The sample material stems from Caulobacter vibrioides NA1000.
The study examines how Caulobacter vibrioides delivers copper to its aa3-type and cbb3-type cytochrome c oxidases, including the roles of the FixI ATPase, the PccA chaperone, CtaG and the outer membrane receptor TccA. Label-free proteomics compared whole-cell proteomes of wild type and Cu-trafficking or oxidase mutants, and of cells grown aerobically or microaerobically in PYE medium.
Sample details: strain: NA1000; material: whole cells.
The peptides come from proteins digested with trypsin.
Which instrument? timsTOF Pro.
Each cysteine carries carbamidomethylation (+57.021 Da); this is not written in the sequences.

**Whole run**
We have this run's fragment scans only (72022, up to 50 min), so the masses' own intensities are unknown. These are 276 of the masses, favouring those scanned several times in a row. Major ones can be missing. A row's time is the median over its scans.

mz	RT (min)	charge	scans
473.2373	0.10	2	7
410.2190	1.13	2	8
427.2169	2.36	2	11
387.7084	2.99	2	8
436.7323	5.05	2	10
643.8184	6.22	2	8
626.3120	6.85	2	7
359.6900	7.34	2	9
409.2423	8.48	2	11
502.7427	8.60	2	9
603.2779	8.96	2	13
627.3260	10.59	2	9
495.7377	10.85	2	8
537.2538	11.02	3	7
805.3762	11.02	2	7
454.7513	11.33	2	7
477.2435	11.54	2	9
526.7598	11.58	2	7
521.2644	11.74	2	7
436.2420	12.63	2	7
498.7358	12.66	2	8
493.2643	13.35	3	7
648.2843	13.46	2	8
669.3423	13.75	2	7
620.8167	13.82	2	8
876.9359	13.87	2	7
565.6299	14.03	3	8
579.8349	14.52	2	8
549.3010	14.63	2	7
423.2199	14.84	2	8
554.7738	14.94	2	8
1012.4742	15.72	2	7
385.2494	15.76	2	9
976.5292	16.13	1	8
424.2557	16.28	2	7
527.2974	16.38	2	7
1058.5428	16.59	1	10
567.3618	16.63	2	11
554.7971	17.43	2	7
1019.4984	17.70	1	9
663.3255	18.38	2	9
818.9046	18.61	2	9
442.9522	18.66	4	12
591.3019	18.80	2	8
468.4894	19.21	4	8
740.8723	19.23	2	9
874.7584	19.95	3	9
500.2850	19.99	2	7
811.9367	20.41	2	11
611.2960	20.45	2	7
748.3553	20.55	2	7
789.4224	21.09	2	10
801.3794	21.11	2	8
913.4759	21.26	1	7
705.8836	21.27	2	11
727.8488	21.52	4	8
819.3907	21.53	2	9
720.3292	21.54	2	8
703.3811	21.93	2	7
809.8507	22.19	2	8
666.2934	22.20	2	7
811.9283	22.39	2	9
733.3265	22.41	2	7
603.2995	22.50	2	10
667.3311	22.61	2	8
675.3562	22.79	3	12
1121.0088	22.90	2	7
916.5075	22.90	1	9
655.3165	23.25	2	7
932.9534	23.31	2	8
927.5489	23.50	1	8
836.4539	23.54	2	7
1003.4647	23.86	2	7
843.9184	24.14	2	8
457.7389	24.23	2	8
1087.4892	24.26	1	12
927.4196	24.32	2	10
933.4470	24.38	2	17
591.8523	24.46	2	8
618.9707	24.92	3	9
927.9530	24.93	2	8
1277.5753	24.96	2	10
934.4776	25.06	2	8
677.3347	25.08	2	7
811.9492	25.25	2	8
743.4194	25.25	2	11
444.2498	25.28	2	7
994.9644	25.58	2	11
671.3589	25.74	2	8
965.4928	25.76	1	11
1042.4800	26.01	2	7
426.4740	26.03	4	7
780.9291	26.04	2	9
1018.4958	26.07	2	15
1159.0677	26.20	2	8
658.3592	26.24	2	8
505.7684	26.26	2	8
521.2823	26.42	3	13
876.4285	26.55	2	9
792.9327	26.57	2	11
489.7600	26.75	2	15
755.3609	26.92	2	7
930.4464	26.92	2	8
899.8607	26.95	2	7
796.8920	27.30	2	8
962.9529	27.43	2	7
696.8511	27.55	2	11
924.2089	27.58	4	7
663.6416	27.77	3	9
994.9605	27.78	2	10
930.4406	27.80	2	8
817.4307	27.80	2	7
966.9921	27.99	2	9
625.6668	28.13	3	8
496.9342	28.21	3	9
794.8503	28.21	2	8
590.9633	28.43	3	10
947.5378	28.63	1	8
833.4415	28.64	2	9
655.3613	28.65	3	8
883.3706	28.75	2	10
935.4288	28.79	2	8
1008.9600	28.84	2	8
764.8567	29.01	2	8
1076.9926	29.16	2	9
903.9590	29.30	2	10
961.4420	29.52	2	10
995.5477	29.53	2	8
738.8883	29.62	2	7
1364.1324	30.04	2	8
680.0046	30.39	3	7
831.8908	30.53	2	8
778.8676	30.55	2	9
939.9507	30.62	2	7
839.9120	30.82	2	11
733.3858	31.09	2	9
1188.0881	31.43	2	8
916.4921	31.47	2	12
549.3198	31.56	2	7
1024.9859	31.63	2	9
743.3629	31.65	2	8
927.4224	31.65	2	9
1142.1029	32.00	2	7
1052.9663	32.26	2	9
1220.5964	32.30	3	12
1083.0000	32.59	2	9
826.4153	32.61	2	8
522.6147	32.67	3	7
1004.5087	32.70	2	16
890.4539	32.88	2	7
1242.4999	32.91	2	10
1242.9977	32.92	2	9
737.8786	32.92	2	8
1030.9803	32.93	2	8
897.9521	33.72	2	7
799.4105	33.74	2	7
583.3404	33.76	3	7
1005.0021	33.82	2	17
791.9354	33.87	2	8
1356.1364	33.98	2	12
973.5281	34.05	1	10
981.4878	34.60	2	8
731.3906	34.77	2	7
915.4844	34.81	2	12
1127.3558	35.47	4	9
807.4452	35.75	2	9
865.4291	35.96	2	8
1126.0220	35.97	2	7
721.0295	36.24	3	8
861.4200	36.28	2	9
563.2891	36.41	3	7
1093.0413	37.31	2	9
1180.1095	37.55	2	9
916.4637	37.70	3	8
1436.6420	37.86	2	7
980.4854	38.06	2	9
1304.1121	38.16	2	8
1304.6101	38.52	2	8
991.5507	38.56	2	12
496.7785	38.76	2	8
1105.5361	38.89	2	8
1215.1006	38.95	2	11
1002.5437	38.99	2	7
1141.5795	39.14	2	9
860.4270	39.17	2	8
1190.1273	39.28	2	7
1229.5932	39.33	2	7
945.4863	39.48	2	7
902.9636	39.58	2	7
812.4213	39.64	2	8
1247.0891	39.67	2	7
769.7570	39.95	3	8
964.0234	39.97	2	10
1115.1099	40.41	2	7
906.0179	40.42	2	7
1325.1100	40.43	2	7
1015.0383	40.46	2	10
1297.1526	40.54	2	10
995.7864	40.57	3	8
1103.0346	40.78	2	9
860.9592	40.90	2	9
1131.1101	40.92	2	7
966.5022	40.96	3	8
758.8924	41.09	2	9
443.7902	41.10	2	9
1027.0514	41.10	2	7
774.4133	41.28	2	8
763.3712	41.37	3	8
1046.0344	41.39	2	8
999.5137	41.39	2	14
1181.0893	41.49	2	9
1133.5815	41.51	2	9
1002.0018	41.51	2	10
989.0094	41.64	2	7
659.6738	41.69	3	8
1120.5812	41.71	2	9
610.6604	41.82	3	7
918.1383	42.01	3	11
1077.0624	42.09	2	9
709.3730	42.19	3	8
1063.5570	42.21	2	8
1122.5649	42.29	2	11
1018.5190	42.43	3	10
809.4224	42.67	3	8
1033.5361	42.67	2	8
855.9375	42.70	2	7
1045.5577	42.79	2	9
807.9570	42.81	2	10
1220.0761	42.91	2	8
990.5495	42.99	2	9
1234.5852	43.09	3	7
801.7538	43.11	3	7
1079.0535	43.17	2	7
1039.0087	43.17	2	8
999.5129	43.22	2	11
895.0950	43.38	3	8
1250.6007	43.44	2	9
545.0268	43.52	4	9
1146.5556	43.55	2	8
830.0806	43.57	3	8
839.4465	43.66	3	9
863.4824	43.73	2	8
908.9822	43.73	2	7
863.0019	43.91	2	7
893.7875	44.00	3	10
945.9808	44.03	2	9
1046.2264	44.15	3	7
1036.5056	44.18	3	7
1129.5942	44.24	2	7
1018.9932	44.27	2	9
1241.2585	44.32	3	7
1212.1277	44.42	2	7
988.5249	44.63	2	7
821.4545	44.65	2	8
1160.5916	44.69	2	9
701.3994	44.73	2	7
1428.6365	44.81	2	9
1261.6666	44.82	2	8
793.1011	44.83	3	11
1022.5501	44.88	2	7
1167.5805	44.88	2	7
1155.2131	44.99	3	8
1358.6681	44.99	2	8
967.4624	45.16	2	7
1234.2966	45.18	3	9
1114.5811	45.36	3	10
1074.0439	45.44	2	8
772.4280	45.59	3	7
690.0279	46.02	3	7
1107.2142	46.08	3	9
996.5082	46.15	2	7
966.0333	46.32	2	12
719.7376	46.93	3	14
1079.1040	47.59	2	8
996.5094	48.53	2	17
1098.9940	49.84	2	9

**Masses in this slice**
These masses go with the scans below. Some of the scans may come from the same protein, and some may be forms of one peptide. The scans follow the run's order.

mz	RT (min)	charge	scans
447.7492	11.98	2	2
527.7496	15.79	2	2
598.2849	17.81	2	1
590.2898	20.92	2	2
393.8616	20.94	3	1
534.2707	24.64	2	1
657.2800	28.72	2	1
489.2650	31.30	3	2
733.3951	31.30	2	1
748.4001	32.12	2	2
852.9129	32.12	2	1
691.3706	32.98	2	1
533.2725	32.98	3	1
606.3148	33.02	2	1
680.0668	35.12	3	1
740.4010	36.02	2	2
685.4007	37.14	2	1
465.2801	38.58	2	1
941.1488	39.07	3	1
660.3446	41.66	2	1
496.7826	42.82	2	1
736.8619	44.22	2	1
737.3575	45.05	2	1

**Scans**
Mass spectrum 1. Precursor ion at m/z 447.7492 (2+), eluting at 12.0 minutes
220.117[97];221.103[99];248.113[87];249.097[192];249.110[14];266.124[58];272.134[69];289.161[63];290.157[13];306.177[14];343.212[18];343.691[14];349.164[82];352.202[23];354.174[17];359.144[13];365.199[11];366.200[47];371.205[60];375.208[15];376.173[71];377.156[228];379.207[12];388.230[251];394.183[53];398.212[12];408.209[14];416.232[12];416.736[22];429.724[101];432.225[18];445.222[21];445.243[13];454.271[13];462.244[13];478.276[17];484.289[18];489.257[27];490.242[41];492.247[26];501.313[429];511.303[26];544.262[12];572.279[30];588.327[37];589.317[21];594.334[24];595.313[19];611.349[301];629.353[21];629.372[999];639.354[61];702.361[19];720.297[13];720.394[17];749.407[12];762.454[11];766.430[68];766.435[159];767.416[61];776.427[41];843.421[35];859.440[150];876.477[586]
Candidate: QHQLVNR (prob. 99%)
Protein: BolA-related transcriptional regulator (CCNA_02589, A0A0H3CCI0)
Peak assignments:
| m/z | ion |
|---|---|
| 289.161 | y(2) |
| 388.230 | y(3) |
| 501.313 | y(4) |
| 629.372 | y(5) |
| 766.430 | y(6) |
| 266.124 | b(2) |
| 394.183 | b(3) |
| 272.134 | y(2)-NH3 |
| 371.205 | y(3)-NH3 |
| 484.289 | y(4)-NH3 |
| 749.407 | y(6)-NH3 |
| 375.208 | y(6)-NH3^2 |
| 248.113 | b(2)-H2O |
| 249.097 | b(2)-NH3 |
| 376.173 | b(3)-H2O |
| 377.156 | b(3)-NH3 |
| 489.257 | b(4)-H2O |
| 490.242 | b(4)-NH3 |
| 588.327 | b(5)-H2O |
| 702.361 | b(6)-H2O |
| 379.207 | internal HQL |
| 478.276 | internal HQLV |

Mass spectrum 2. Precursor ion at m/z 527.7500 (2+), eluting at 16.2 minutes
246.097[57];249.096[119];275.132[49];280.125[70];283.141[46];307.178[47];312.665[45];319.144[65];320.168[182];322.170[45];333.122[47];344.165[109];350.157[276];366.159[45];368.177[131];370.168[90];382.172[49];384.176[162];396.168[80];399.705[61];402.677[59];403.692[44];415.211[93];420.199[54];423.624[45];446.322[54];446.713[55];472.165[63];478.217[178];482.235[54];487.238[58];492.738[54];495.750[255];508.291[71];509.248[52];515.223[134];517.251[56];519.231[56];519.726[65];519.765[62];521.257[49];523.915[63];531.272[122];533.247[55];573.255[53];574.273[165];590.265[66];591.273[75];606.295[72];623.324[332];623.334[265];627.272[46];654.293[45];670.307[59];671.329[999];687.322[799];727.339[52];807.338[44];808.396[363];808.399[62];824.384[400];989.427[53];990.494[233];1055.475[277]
Candidate: VMHPGPM(+15.99)NR (prob. 60%); alternatively VM(+15.99)HPGPMNR (prob. 35%)
The peaks do not settle the modification site.
Protein: Aspartate carbamoyltransferase catalytic subunit (pyrB, Q9A5K4)
Peak assignments for the leading candidate:
| m/z | ion |
|---|---|
| 533.247 | y(4) |
| 590.265 | y(5) |
| 687.322 | y(6) |
| 344.165 | y(6)^2 |
| 824.384 | y(7) |
| 478.217 | y(8)^2 |
| 368.177 | b(3) |
| 573.255 | y(5)-NH3 |
| 623.324 | y(6)-CH4SO |
| 670.307 | y(6)-NH3 |
| 495.750 | p-CH4SO^2 |
| 519.231 | p-NH3^2 |
| 366.159 | internal MHP |

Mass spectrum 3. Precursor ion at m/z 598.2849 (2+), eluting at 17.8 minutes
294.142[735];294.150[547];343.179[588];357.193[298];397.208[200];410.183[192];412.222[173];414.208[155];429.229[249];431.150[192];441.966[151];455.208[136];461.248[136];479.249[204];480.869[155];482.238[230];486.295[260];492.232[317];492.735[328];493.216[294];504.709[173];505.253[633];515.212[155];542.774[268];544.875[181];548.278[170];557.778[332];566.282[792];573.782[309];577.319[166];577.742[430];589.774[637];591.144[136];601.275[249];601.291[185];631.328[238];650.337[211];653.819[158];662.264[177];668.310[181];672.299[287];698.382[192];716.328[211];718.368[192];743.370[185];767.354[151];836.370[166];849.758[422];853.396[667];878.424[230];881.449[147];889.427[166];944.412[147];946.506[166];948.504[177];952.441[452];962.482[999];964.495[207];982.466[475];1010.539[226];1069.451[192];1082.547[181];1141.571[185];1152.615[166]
Candidate: WGVAVHHDM(+15.99)K (prob. 95%)
Protein: Aspartate carbamoyltransferase catalytic subunit (pyrB, Q9A5K4)
Peak assignments:
| m/z | ion |
|---|---|
| 294.150 | y(2) |
| 853.396 | y(7) |
| 505.253 | y(9)^2 |
| 343.179 | b(3) |
| 414.208 | b(4) |
| 650.337 | b(6) |
| 482.238 | y(4)-CH4SO |
| 718.368 | y(6)-CH4SO |
| 836.370 | y(7)-NH3 |
| 589.774 | p-NH3^2 |

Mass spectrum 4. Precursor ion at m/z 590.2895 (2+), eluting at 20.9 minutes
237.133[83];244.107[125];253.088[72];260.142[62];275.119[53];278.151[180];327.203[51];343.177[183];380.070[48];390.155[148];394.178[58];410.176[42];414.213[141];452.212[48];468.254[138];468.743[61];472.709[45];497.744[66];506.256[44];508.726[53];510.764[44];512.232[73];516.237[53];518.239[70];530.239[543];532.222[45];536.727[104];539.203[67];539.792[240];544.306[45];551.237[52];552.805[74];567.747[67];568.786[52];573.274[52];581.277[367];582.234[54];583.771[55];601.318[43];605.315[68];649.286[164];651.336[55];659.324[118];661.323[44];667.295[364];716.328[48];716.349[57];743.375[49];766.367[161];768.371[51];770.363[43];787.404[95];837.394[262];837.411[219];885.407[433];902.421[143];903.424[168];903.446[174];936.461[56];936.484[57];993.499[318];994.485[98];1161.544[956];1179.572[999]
Against scan 3, this peptide measures about 15.99 Da lighter. Shared peaks include that scan's b(3) and b(4). Shifted by that mass: that scan's y(2) to 278.151, y(7) to 837.411.
Candidate: WGVAVHHDMK (prob. 99%)
Protein: Aspartate carbamoyltransferase catalytic subunit (pyrB, Q9A5K4)
Peak assignments:
| m/z | ion |
|---|---|
| 278.151 | y(2) |
| 530.239 | y(4) |
| 667.295 | y(5) |
| 766.367 | y(6) |
| 837.411 | y(7) |
| 936.461 | y(8) |
| 468.743 | y(8)^2 |
| 993.499 | y(9) |
| 244.107 | b(2) |
| 343.177 | b(3) |
| 414.213 | b(4) |
| 787.404 | b(7) |
| 902.421 | b(8) |
| 260.142 | y(2)-H2O |
| 512.232 | y(4)-H2O |
| 649.286 | y(5)-H2O |
| 581.277 | p-H2O^2 |
| 1179.572 | p |
| 327.203 | internal GVAV |

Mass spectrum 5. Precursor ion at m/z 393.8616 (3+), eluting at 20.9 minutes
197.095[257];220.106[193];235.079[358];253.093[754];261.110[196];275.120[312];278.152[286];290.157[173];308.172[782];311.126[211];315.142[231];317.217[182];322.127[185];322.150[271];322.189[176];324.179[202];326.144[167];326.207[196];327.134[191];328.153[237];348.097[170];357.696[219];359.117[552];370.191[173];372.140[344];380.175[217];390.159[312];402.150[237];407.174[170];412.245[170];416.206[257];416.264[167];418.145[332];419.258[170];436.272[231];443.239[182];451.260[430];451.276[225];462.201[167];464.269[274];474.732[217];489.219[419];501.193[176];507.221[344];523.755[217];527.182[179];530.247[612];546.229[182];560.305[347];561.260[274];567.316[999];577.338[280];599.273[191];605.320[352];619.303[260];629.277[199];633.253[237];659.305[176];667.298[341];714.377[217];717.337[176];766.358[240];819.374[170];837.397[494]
Same neutral mass as scan 4, in a different charge state and at about the same time. Shared peaks include scan 4's y(2), y(4), y(5), y(6) and y(7).
Candidate: WGVAVHHDMK (prob. 90%)
Protein: Aspartate carbamoyltransferase catalytic subunit (pyrB, Q9A5K4)
Peak assignments:
| m/z | ion |
|---|---|
| 278.152 | y(2) |
| 197.095 | y(3)^2 |
| 530.247 | y(4) |
| 667.298 | y(5) |
| 766.358 | y(6) |
| 837.397 | y(7) |

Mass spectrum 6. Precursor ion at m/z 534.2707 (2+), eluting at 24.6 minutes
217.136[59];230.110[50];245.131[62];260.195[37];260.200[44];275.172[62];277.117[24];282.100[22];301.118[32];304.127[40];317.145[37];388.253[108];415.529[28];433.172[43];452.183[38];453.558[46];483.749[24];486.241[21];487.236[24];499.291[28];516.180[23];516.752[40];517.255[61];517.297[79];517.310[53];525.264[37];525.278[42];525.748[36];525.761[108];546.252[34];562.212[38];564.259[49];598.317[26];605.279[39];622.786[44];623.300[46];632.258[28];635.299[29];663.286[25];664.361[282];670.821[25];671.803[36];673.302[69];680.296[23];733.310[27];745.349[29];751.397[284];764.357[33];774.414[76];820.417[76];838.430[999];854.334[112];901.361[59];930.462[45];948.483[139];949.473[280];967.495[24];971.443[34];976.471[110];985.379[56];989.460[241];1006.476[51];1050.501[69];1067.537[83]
Candidate: TQSSFELAGK (prob. 99%)
Protein: Aspartate carbamoyltransferase catalytic subunit (pyrB, Q9A5K4)
Peak assignments:
| m/z | ion |
|---|---|
| 275.172 | y(3) |
| 388.253 | y(4) |
| 517.297 | y(5) |
| 664.361 | y(6) |
| 751.397 | y(7) |
| 838.430 | y(8) |
| 483.749 | y(9)^2 |
| 230.110 | b(2) |
| 317.145 | b(3) |
| 680.296 | b(6) |
| 499.291 | y(5)-H2O |
| 820.417 | y(8)-H2O |
| 948.483 | y(9)-H2O |
| 949.473 | y(9)-NH3 |
| 525.264 | p-H2O^2 |
| 525.761 | p-NH3^2 |
| 1067.537 | p |
| 277.117 | internal FE |

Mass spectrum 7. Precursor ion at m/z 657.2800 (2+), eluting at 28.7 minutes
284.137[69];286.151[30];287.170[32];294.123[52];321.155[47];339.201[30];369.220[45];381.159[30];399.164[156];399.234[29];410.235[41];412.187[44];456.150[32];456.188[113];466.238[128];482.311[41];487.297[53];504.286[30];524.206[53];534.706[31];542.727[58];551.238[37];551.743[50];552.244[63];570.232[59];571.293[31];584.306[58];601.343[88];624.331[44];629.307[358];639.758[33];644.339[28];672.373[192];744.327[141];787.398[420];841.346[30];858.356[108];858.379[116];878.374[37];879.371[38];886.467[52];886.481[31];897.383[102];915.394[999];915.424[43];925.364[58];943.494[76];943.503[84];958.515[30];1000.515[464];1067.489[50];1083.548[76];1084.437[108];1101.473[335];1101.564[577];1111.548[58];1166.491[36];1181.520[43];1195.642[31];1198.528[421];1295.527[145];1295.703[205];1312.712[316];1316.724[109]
Candidate: DPWGNDYQYR (prob. 99%)
Protein: Type II secretion system core protein G (CCNA_00175, A0A0H3C653)
Peak assignments:
| m/z | ion |
|---|---|
| 466.238 | y(3) |
| 629.307 | y(4) |
| 744.327 | y(5) |
| 858.379 | y(6) |
| 915.394 | y(7) |
| 1101.473 | y(8) |
| 551.238 | y(8)^2 |
| 1198.528 | y(9) |
| 399.164 | b(3) |
| 456.188 | b(4) |
| 570.232 | b(5) |
| 321.155 | y(2)-NH3 |
| 841.346 | y(6)-NH3 |
| 897.383 | y(7)-H2O |
| 1084.437 | y(8)-NH3 |
| 542.727 | y(8)-NH3^2 |
| 1181.520 | y(9)-NH3 |
| 381.159 | b(3)-H2O |
| 284.137 | internal PW |
| 551.743 | y(8)^2 iso1 |
| 552.244 | y(8)^2 iso2 |

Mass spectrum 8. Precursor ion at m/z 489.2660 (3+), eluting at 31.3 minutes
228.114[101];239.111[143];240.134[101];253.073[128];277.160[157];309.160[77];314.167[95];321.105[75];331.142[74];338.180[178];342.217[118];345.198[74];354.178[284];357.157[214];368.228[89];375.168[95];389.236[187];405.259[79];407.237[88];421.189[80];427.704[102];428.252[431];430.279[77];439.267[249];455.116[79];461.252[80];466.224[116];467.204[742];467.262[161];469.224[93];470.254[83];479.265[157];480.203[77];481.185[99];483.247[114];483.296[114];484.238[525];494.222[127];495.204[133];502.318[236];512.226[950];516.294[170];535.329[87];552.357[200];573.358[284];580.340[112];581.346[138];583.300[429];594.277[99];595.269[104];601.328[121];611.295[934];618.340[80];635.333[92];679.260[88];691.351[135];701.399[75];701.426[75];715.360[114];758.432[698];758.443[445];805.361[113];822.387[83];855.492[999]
Candidate: CLTHVPGGAALLEK (prob. 99%)
Protein: GumN superfamily protein (CCNA_03815, A0A0H3CEF6)
Peak assignments:
| m/z | ion |
|---|---|
| 389.236 | y(3) |
| 502.318 | y(4) |
| 573.358 | y(5) |
| 701.426 | y(7) |
| 758.443 | y(8) |
| 855.492 | y(9) |
| 428.252 | y(9)^2 |
| 375.168 | b(3) |
| 512.226 | b(4) |
| 611.295 | b(5) |
| 822.387 | b(8) |
| 357.157 | b(3)-H2O |
| 494.222 | b(4)-H2O |
| 583.300 | a(5) |
| 338.180 | internal THV |
| 354.178 | internal PGGAA |
| 467.262 | internal PGGAAL |

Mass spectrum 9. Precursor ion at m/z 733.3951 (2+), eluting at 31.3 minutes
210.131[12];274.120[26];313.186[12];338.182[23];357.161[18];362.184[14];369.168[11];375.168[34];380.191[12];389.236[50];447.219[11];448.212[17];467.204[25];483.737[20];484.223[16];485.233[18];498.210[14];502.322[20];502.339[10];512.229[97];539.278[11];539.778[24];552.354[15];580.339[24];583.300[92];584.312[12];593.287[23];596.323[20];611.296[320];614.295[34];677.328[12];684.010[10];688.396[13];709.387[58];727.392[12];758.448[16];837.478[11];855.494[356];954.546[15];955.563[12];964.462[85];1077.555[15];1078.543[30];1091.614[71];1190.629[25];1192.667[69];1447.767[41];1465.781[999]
Same neutral mass as scan 8, in a different charge state and at about the same time. Recurring here: that scan's b(3), b(4), b(5), y(3), y(4), y(8) and y(9).
Candidate: CLTHVPGGAALLEK (prob. 99%)
Protein: GumN superfamily protein (CCNA_03815, A0A0H3CEF6)
Peak assignments:
| m/z | ion |
|---|---|
| 389.236 | y(3) |
| 502.322 | y(4) |
| 758.448 | y(8) |
| 855.494 | y(9) |
| 954.546 | y(10) |
| 1091.614 | y(11) |
| 1192.667 | y(12) |
| 274.120 | b(2) |
| 375.168 | b(3) |
| 512.229 | b(4) |
| 611.296 | b(5) |
| 447.219 | b(9)^2 |
| 964.462 | b(10) |
| 1077.555 | b(11) |
| 539.278 | b(11)^2 |
| 1190.629 | b(12) |
| 837.478 | y(9)-H2O |
| 357.161 | b(3)-H2O |
| 593.287 | b(5)-H2O |
| 583.300 | a(5) |
| 1465.781 | p |
| 313.186 | internal GAAL |
| 338.182 | internal THV |

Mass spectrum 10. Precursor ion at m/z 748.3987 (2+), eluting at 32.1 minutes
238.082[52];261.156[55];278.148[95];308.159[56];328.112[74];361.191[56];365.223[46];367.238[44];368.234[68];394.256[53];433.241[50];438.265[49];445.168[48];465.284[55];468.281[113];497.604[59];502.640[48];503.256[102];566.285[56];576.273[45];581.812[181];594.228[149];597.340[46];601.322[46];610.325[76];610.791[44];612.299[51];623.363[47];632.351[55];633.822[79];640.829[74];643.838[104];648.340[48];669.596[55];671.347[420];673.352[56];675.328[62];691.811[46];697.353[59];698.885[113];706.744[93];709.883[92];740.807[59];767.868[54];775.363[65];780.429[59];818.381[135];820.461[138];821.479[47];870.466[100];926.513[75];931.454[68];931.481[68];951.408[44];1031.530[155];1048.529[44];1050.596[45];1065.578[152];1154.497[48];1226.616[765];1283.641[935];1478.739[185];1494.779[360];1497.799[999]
Candidate: LVGPPTLM(+15.99)PAQAER (prob. 99%)
Protein: Aspartate carbamoyltransferase catalytic subunit (pyrB, Q9A5K4)
Peak assignments:
| m/z | ion |
|---|---|
| 503.256 | y(4) |
| 671.347 | y(6) |
| 818.381 | y(7) |
| 1226.616 | y(11) |
| 1283.641 | y(12) |

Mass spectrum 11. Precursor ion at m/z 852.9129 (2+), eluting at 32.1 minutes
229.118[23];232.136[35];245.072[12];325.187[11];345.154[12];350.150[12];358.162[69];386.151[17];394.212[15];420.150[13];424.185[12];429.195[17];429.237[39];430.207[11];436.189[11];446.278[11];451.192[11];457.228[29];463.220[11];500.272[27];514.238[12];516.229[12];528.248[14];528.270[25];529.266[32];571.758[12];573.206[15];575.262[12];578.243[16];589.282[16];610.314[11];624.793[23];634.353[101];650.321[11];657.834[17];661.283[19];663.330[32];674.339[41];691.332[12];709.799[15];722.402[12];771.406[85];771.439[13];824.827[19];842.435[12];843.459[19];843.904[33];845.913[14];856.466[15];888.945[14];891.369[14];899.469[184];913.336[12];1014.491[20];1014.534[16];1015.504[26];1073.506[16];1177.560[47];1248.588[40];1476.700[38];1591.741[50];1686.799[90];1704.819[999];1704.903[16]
Candidate: LDEVAYDGAHSTTIGR (prob. 99%)
Protein: GumN superfamily protein (CCNA_03815, A0A0H3CEF6)
Peak assignments:
| m/z | ion |
|---|---|
| 232.136 | y(2) |
| 446.278 | y(4) |
| 634.353 | y(6) |
| 771.406 | y(7) |
| 842.435 | y(8) |
| 899.469 | y(9) |
| 1014.491 | y(10) |
| 1177.560 | y(11) |
| 589.282 | y(11)^2 |
| 1248.588 | y(12) |
| 624.793 | y(12)^2 |
| 674.339 | y(13)^2 |
| 1476.700 | y(14) |
| 1591.741 | y(15) |
| 229.118 | b(2) |
| 358.162 | b(3) |
| 457.228 | b(4) |
| 528.270 | b(5) |
| 691.332 | b(6) |
| 429.237 | y(4)-NH3 |
| 500.272 | a(5) |
| 663.330 | a(6) |
| 843.904 | p-H2O^2 |
| 1704.819 | p |
| 463.220 | internal EVAY |

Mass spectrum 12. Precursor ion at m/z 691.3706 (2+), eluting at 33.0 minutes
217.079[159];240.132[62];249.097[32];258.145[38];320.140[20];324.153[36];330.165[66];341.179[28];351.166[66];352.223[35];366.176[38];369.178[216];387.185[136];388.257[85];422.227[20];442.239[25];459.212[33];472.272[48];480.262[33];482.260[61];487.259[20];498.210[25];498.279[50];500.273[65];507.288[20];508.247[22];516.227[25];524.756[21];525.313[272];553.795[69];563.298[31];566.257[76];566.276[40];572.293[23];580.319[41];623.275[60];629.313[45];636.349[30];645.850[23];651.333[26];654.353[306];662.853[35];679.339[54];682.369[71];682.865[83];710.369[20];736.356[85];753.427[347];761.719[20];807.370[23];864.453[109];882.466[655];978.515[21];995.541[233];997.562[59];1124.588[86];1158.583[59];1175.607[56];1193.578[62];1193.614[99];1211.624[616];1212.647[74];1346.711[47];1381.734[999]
Candidate: GLSEIEVEHAGLK (prob. 99%)
Protein: Biotin carboxyl carrier protein of acetyl-CoA carboxylase (CCNA_01960, A0A0H3C9I8)
Peak assignments:
| m/z | ion |
|---|---|
| 388.257 | y(4) |
| 525.313 | y(5) |
| 654.353 | y(6) |
| 753.427 | y(7) |
| 882.466 | y(8) |
| 995.541 | y(9) |
| 498.279 | y(9)^2 |
| 1124.588 | y(10) |
| 1211.624 | y(11) |
| 662.853 | y(12)^2 |
| 258.145 | b(3) |
| 387.185 | b(4) |
| 500.273 | b(5) |
| 629.313 | b(6) |
| 636.349 | y(6)-H2O |
| 864.453 | y(8)-H2O |
| 978.515 | y(9)-NH3 |
| 553.795 | y(10)-H2O^2 |
| 1193.614 | y(11)-H2O |
| 240.132 | b(3)-H2O |
| 369.178 | b(4)-H2O |
| 482.260 | b(5)-H2O |
| 710.369 | b(7)-H2O |
| 682.369 | p-H2O^2 |
| 682.865 | p-NH3^2 |
| 1381.734 | p |
| 217.079 | internal SE |
| 330.165 | internal LSE |
| 366.176 | internal VEH |

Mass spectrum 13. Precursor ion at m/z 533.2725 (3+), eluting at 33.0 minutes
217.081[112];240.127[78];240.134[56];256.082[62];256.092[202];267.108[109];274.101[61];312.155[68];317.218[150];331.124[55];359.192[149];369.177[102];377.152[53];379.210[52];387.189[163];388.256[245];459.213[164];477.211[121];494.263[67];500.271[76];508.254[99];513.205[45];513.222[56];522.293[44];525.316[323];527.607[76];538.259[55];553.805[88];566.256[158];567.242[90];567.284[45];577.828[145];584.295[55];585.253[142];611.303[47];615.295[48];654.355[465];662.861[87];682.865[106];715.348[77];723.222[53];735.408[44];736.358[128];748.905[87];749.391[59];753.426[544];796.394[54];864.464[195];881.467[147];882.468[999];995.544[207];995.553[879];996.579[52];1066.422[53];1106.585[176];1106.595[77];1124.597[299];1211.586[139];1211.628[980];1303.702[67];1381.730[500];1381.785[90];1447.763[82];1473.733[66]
Against scan 12, this peptide measures about 216.07 Da heavier. Shared peaks include that scan's y(5), y(6), y(7), y(8), y(9), y(10), y(11) and y(12)^2.
Candidate: DTGLSEIEVEHAGLK (prob. 99%)
Protein: Biotin carboxyl carrier protein of acetyl-CoA carboxylase (CCNA_01960, A0A0H3C9I8)
Peak assignments:
| m/z | ion |
|---|---|
| 317.218 | y(3) |
| 388.256 | y(4) |
| 525.316 | y(5) |
| 654.355 | y(6) |
| 753.426 | y(7) |
| 882.468 | y(8) |
| 995.553 | y(9) |
| 1124.597 | y(10) |
| 1211.628 | y(11) |
| 662.861 | y(12)^2 |
| 1381.730 | y(13) |
| 217.081 | b(2) |
| 274.101 | b(3) |
| 387.189 | b(4) |
| 735.408 | y(7)-H2O |
| 864.464 | y(8)-H2O |
| 1106.585 | y(10)-H2O |
| 682.865 | y(13)-NH3^2 |
| 256.092 | b(3)-H2O |
| 369.177 | b(4)-H2O |
| 585.253 | b(6)-H2O |
| 359.192 | a(4) |
| 267.108 | internal EH |
| 379.210 | internal HAGL |

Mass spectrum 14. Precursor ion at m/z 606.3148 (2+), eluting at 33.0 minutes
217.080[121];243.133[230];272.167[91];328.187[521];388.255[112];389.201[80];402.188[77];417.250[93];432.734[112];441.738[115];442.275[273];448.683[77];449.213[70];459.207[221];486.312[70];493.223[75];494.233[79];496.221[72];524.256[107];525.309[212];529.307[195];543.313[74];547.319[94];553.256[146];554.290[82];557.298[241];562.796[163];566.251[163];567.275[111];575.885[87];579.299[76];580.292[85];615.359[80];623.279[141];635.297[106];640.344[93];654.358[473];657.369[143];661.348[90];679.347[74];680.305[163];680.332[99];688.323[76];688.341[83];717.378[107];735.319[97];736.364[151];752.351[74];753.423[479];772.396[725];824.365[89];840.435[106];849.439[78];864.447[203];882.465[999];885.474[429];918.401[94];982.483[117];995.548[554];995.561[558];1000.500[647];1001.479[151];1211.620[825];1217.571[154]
Compared with scan 12, this peptide measures about 170.11 Da lighter. Recurring here: scan 12's y(4), y(5), y(6), y(7), y(8) and y(9). Moved by the same mass: that scan's b(4) to 217.080 (b(2) here), b(6) to 459.207 (b(4) here).
Candidate: SEIEVEHAGLK (prob. 99%)
Protein: Biotin carboxyl carrier protein of acetyl-CoA carboxylase (CCNA_01960, A0A0H3C9I8)
Peak assignments:
| m/z | ion |
|---|---|
| 388.255 | y(4) |
| 525.309 | y(5) |
| 654.358 | y(6) |
| 753.423 | y(7) |
| 882.465 | y(8) |
| 441.738 | y(8)^2 |
| 995.548 | y(9) |
| 562.796 | y(10)^2 |
| 217.080 | b(2) |
| 459.207 | b(4) |
| 824.365 | b(7) |
| 864.447 | y(8)-H2O |
| 432.734 | y(8)-H2O^2 |
| 554.290 | y(10)-NH3^2 |
| 524.256 | b(10)-H2O^2 |
| 1211.620 | p |

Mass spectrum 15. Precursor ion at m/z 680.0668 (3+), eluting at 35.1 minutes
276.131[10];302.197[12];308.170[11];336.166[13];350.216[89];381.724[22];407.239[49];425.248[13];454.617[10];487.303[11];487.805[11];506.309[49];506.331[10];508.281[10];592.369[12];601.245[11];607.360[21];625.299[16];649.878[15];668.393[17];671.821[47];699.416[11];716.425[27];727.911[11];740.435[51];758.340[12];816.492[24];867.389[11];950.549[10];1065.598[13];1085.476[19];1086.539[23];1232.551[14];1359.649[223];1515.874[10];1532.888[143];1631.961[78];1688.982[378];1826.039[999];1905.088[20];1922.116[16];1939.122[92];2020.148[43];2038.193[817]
Candidate: VLHGVTPIRPLDVQAPAVR (prob. 99%)
Protein: Biofilm formation and stress response factor BsmA (CCNA_03153, A0A0H3CAW2)
Peak assignments:
| m/z | ion |
|---|---|
| 740.435 | y(7) |
| 1065.598 | y(10) |
| 716.425 | y(13)^2 |
| 1532.888 | y(14) |
| 1631.961 | y(15) |
| 816.492 | y(15)^2 |
| 1688.982 | y(16) |
| 1826.039 | y(17) |
| 1939.122 | y(18) |
| 350.216 | b(3) |
| 407.239 | b(4) |
| 506.309 | b(5) |
| 607.360 | b(6) |
| 487.303 | b(9)^2 |
| 592.369 | b(11)^2 |
| 649.878 | b(12)^2 |
| 699.416 | b(13)^2 |
| 425.248 | y(4)-NH3 |
| 950.549 | y(9)-H2O |
| 1515.874 | y(14)-NH3 |
| 1922.116 | y(18)-NH3 |
| 2038.193 | p |
| 308.170 | internal LHG |
| 487.805 | b(9)^2 iso1 |

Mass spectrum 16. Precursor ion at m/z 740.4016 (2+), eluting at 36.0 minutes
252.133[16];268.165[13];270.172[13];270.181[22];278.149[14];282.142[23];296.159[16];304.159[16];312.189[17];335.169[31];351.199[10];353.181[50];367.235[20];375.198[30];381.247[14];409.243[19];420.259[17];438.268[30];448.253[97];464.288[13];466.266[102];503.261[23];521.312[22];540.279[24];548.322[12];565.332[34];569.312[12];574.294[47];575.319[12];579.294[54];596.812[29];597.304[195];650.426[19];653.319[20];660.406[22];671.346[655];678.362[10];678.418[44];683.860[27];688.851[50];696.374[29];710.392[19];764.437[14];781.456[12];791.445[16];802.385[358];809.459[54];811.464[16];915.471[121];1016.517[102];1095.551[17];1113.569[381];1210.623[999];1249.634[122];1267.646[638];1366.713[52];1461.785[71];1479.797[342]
Against scan 10, this peptide measures about 15.99 Da lighter. Shared peaks include scan 10's y(4) and y(6). Moved by the same mass: scan 10's y(7) to 802.385, y(11) to 1210.623, y(12) to 1267.646.
Candidate: LVGPPTLMPAQAER (prob. 99%)
Protein: Aspartate carbamoyltransferase catalytic subunit (pyrB, Q9A5K4)
Peak assignments:
| m/z | ion |
|---|---|
| 304.159 | y(2) |
| 375.198 | y(3) |
| 503.261 | y(4) |
| 574.294 | y(5) |
| 671.346 | y(6) |
| 802.385 | y(7) |
| 915.471 | y(8) |
| 1016.517 | y(9) |
| 1113.569 | y(10) |
| 1210.623 | y(11) |
| 1267.646 | y(12) |
| 1366.713 | y(13) |
| 683.860 | y(13)^2 |
| 270.181 | b(3) |
| 367.235 | b(4) |
| 464.288 | b(5) |
| 565.332 | b(6) |
| 678.418 | b(7) |
| 809.459 | b(8) |
| 1095.551 | y(10)-H2O |
| 596.812 | y(11)-H2O^2 |
| 597.304 | y(11)-NH3^2 |
| 1249.634 | y(12)-H2O |
| 660.406 | b(7)-H2O |
| 791.445 | b(8)-H2O |
| 650.426 | a(7) |
| 1479.797 | p |
| 252.133 | internal GPP |
| 278.149 | internal PPT-H2O |
| 296.159 | internal PPT |
| 312.189 | internal PTL |
| 353.181 | internal GPPT |
| 409.243 | internal PPTL |

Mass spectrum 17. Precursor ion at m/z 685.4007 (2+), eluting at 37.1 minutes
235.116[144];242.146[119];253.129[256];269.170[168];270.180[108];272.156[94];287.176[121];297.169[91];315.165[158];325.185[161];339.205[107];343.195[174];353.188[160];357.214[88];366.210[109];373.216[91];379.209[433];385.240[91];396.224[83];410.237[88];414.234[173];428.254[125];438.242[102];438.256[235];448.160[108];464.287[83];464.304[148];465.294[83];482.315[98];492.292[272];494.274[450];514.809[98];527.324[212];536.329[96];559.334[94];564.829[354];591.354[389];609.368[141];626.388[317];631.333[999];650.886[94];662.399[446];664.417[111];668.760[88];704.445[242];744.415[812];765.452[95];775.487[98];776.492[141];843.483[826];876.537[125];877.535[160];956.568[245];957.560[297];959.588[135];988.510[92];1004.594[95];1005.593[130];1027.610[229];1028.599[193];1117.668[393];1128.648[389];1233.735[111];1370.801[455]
Candidate: AAVTALVLHGALPH (prob. 99%)
Protein: TetR-family transcriptional regulator (CCNA_02884, A0A0H3CAY2)
Peak assignments:
| m/z | ion |
|---|---|
| 253.129 | y(2) |
| 366.210 | y(3) |
| 494.274 | y(5) |
| 631.333 | y(6) |
| 744.415 | y(7) |
| 843.483 | y(8) |
| 956.568 | y(9) |
| 1027.610 | y(10) |
| 1128.648 | y(11) |
| 564.829 | y(11)^2 |
| 242.146 | b(3) |
| 343.195 | b(4) |
| 414.234 | b(5) |
| 527.324 | b(6) |
| 626.388 | b(7) |
| 876.537 | b(9) |
| 1004.594 | b(11) |
| 1117.668 | b(12) |
| 559.334 | b(12)^2 |
| 325.185 | b(4)-H2O |
| 396.224 | b(5)-H2O |
| 339.205 | internal GALP |
| 379.209 | internal LHGA |

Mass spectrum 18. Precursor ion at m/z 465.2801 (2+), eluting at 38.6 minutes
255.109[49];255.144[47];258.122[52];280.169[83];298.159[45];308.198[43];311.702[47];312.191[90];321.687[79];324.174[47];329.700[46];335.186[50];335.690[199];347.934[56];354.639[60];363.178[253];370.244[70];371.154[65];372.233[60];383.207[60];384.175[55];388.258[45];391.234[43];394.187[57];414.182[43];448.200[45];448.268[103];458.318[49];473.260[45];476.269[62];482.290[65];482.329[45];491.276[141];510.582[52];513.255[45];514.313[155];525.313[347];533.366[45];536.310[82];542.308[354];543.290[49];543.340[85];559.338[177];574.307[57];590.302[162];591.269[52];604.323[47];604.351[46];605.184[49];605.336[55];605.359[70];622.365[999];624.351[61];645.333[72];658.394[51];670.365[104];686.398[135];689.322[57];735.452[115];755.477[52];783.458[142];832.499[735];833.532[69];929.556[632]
Candidate: PPLPHQLK (prob. 99%)
Protein: GumN superfamily protein (CCNA_03815, A0A0H3CEF6)
Peak assignments:
| m/z | ion |
|---|---|
| 388.258 | y(3) |
| 525.313 | y(4) |
| 622.365 | y(5) |
| 735.452 | y(6) |
| 832.499 | y(7) |
| 308.198 | b(3) |
| 542.308 | b(5) |
| 670.365 | b(6) |
| 335.690 | b(6)^2 |
| 783.458 | b(7) |
| 370.244 | y(3)-H2O |
| 605.336 | y(5)-NH3 |
| 514.313 | a(5) |
| 929.556 | p |
| 363.178 | internal PHQ |
| 686.398 | internal PLPHQL |

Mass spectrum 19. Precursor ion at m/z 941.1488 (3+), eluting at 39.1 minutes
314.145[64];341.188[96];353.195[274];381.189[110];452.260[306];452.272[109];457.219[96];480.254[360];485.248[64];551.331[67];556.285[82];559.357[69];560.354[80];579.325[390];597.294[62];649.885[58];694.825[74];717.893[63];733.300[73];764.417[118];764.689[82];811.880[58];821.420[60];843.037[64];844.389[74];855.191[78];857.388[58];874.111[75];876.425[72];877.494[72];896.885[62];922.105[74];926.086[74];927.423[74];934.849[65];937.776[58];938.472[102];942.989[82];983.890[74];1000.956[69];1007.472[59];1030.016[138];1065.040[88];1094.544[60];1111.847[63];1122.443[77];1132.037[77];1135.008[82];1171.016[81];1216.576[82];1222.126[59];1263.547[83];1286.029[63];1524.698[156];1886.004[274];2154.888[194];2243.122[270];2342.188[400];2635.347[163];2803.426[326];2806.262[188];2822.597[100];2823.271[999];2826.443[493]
Candidate: VSGHVVNAGDGQHEHPTQALLDALSIR (prob. 90%)
Protein: Aspartate carbamoyltransferase catalytic subunit (pyrB, Q9A5K4)
Peak assignments:
| m/z | ion |
|---|---|
| 559.357 | y(5) |
| 1886.004 | y(17) |
| 1065.040 | y(20)^2 |
| 2243.122 | y(21) |
| 2342.188 | y(22) |
| 2635.347 | y(25) |
| 381.189 | b(4) |
| 480.254 | b(5) |
| 579.325 | b(6) |
| 764.417 | b(8) |
| 821.420 | b(9) |
| 1524.698 | b(15) |
| 1132.037 | b(22)^2 |
| 353.195 | a(4) |
| 452.260 | a(5) |
| 551.331 | a(6) |

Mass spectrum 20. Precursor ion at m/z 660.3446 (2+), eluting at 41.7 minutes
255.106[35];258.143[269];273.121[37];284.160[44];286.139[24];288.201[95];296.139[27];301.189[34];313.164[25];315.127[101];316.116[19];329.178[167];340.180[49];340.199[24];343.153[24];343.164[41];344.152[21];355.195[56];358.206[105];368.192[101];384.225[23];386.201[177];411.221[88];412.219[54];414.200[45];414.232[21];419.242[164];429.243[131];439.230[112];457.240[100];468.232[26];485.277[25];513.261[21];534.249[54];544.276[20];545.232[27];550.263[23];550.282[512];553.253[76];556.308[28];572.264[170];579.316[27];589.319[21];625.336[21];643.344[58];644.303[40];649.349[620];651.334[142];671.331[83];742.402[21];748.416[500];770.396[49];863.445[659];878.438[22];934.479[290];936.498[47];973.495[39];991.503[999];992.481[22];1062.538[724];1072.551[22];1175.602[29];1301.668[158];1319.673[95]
Candidate: SGLAGADVVMMLR (prob. 99%)
Protein: Aspartate carbamoyltransferase catalytic subunit (pyrB, Q9A5K4)
Peak assignments:
| m/z | ion |
|---|---|
| 288.201 | y(2) |
| 419.242 | y(3) |
| 550.282 | y(4) |
| 649.349 | y(5) |
| 748.416 | y(6) |
| 863.445 | y(7) |
| 934.479 | y(8) |
| 991.503 | y(9) |
| 1062.538 | y(10) |
| 258.143 | b(3) |
| 329.178 | b(4) |
| 386.201 | b(5) |
| 457.240 | b(6) |
| 572.264 | b(7) |
| 671.331 | b(8) |
| 770.396 | b(9) |
| 973.495 | y(9)-H2O |
| 368.192 | b(5)-H2O |
| 439.230 | b(6)-H2O |
| 358.206 | a(5) |
| 429.243 | a(6) |
| 742.402 | a(9) |
| 651.334 | p-H2O^2 |
| 1319.673 | p |
| 286.139 | internal ADV |
| 315.127 | internal AGAD |

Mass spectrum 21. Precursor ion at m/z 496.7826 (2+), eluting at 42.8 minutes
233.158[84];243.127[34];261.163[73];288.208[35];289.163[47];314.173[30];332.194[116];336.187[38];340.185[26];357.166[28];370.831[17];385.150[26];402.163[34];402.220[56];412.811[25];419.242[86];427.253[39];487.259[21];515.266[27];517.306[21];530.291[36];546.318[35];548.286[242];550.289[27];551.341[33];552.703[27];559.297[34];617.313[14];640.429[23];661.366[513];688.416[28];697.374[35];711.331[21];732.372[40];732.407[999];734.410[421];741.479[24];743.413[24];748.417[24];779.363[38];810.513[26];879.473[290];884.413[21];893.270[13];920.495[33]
Candidate: LFALEMLR (prob. 99%)
Protein: TetR-family transcriptional regulator (CCNA_02884, A0A0H3CAY2)
Peak assignments:
| m/z | ion |
|---|---|
| 288.208 | y(2) |
| 419.242 | y(3) |
| 548.286 | y(4) |
| 661.366 | y(5) |
| 732.407 | y(6) |
| 879.473 | y(7) |
| 261.163 | b(2) |
| 332.194 | b(3) |
| 402.220 | y(3)-NH3 |
| 314.173 | internal ALE |
| 487.259 | internal LEML |

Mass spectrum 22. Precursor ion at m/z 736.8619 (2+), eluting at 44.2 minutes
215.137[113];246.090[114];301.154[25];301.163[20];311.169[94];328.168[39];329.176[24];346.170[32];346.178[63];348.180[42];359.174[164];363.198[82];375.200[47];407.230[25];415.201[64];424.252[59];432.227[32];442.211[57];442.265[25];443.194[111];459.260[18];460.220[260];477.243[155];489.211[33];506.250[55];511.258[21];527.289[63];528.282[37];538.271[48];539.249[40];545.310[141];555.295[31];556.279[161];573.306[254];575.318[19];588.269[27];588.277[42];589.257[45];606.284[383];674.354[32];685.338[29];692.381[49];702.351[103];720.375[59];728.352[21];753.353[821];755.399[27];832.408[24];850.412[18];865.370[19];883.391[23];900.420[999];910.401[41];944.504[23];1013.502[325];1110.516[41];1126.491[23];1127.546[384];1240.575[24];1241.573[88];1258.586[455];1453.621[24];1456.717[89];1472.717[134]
Candidate: TLMNLFFENSTR (prob. 99%)
Protein: Aspartate carbamoyltransferase catalytic subunit (pyrB, Q9A5K4)
Peak assignments:
| m/z | ion |
|---|---|
| 363.198 | y(3) |
| 477.243 | y(4) |
| 606.284 | y(5) |
| 753.353 | y(6) |
| 900.420 | y(7) |
| 1013.502 | y(8) |
| 1127.546 | y(9) |
| 1258.586 | y(10) |
| 215.137 | b(2) |
| 346.178 | b(3) |
| 460.220 | b(4) |
| 573.306 | b(5) |
| 720.375 | b(6) |
| 346.170 | y(3)-NH3 |
| 588.277 | y(5)-H2O |
| 589.257 | y(5)-NH3 |
| 883.391 | y(7)-NH3 |
| 1240.575 | y(10)-H2O |
| 328.168 | b(3)-H2O |
| 442.211 | b(4)-H2O |
| 443.194 | b(4)-NH3 |
| 555.295 | b(5)-H2O |
| 556.279 | b(5)-NH3 |
| 850.412 | b(7)-NH3 |
| 432.227 | a(4) |
| 545.310 | a(5) |
| 692.381 | a(6) |
| 728.352 | p-NH3^2 |
| 1472.717 | p |
| 246.090 | internal MN |
| 359.174 | internal LMN |
| 375.200 | internal NLF |

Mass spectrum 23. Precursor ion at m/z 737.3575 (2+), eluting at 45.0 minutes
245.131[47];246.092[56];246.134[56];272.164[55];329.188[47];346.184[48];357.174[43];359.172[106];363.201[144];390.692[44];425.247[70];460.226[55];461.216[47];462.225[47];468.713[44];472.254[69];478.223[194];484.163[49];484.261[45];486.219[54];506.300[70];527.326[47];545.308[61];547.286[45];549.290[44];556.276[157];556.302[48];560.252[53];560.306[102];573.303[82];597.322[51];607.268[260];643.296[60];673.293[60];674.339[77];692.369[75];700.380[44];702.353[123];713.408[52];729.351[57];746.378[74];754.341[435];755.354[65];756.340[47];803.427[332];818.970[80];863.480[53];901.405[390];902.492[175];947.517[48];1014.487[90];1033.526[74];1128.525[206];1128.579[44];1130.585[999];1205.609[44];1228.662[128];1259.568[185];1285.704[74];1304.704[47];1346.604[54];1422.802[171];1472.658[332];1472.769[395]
Compared with scan 22, this peptide measures about 0.99 Da heavier. Recurring here: scan 22's b(3), b(4), b(5) and y(3). Moved by the same mass: that scan's y(4) to 478.223, y(5) to 607.268, y(6) to 754.341, y(7) to 901.405, y(8) to 1014.487.
Candidate: TLMNLFFEN(+0.98)STR (prob. 99%)
Protein: Aspartate carbamoyltransferase catalytic subunit (pyrB, Q9A5K4)
Peak assignments:
| m/z | ion |
|---|---|
| 363.201 | y(3) |
| 478.223 | y(4) |
| 607.268 | y(5) |
| 754.341 | y(6) |
| 901.405 | y(7) |
| 1014.487 | y(8) |
| 1128.525 | y(9) |
| 1259.568 | y(10) |
| 346.184 | b(3) |
| 460.226 | b(4) |
| 573.303 | b(5) |
| 556.276 | b(5)-NH3 |
| 702.353 | b(6)-H2O |
| 545.308 | a(5) |
| 359.172 | internal LMN |

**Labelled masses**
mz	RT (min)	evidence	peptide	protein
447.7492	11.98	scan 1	QHQLVNR	BolA-related transcriptional regulator (A0A0H3CCI0)
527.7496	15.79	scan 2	VMHPGPM(+15.99)NR (site uncertain)	pyrB
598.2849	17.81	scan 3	WGVAVHHDM(+15.99)K	pyrB
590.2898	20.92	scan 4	WGVAVHHDMK	pyrB
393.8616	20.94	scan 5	WGVAVHHDMK	pyrB
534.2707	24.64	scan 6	TQSSFELAGK	pyrB
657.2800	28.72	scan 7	DPWGNDYQYR	Type II secretion system core protein G (A0A0H3C653)
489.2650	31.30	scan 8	CLTHVPGGAALLEK	GumN superfamily protein (A0A0H3CEF6)
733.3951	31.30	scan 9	CLTHVPGGAALLEK	GumN superfamily protein (A0A0H3CEF6)
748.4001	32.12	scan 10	LVGPPTLM(+15.99)PAQAER	pyrB
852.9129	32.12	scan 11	LDEVAYDGAHSTTIGR	GumN superfamily protein (A0A0H3CEF6)
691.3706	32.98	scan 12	GLSEIEVEHAGLK	Biotin carboxyl carrier protein of acetyl-CoA carboxylase (A0A0H3C9I8)
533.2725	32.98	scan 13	DTGLSEIEVEHAGLK	Biotin carboxyl carrier protein of acetyl-CoA carboxylase (A0A0H3C9I8)
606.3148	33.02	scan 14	SEIEVEHAGLK	Biotin carboxyl carrier protein of acetyl-CoA carboxylase (A0A0H3C9I8)
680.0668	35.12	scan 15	VLHGVTPIRPLDVQAPAVR	Biofilm formation and stress response factor BsmA (A0A0H3CAW2)
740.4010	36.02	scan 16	LVGPPTLMPAQAER	pyrB
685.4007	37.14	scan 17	AAVTALVLHGALPH	TetR-family transcriptional regulator (A0A0H3CAY2)
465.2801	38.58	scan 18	PPLPHQLK	GumN superfamily protein (A0A0H3CEF6)
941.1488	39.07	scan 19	VSGHVVNAGDGQHEHPTQALLDALSIR	pyrB
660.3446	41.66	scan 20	SGLAGADVVMMLR	pyrB
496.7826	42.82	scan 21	LFALEMLR	TetR-family transcriptional regulator (A0A0H3CAY2)
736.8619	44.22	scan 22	TLMNLFFENSTR	pyrB
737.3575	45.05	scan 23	TLMNLFFEN(+0.98)STR	pyrB

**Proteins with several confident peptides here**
- Scans 2, 3, 4, 5, 6, 10, 16, 19, 20, 22 and 23: 7 peptides of Aspartate carbamoyltransferase catalytic subunit (pyrB, Q9A5K4). These scans cover residues 67-88, 142-168, 207-243 and 280-288 of its 332 residues.
- Scans 8, 9, 11 and 18: 3 peptides of GumN superfamily protein (CCNA_03815, A0A0H3CEF6). These scans cover residues 68-75, 222-237 and 259-272 of its 322 residues.
- Scans 12, 13 and 14: 3 peptides of Biotin carboxyl carrier protein of acetyl-CoA carboxylase (CCNA_01960, A0A0H3C9I8). These scans cover residues 30-44 of its 170 residues.
- Scans 17 and 21: 2 peptides of TetR-family transcriptional regulator (CCNA_02884, A0A0H3CAY2). These scans cover residues 157-164 and 242-255 of its 255 residues.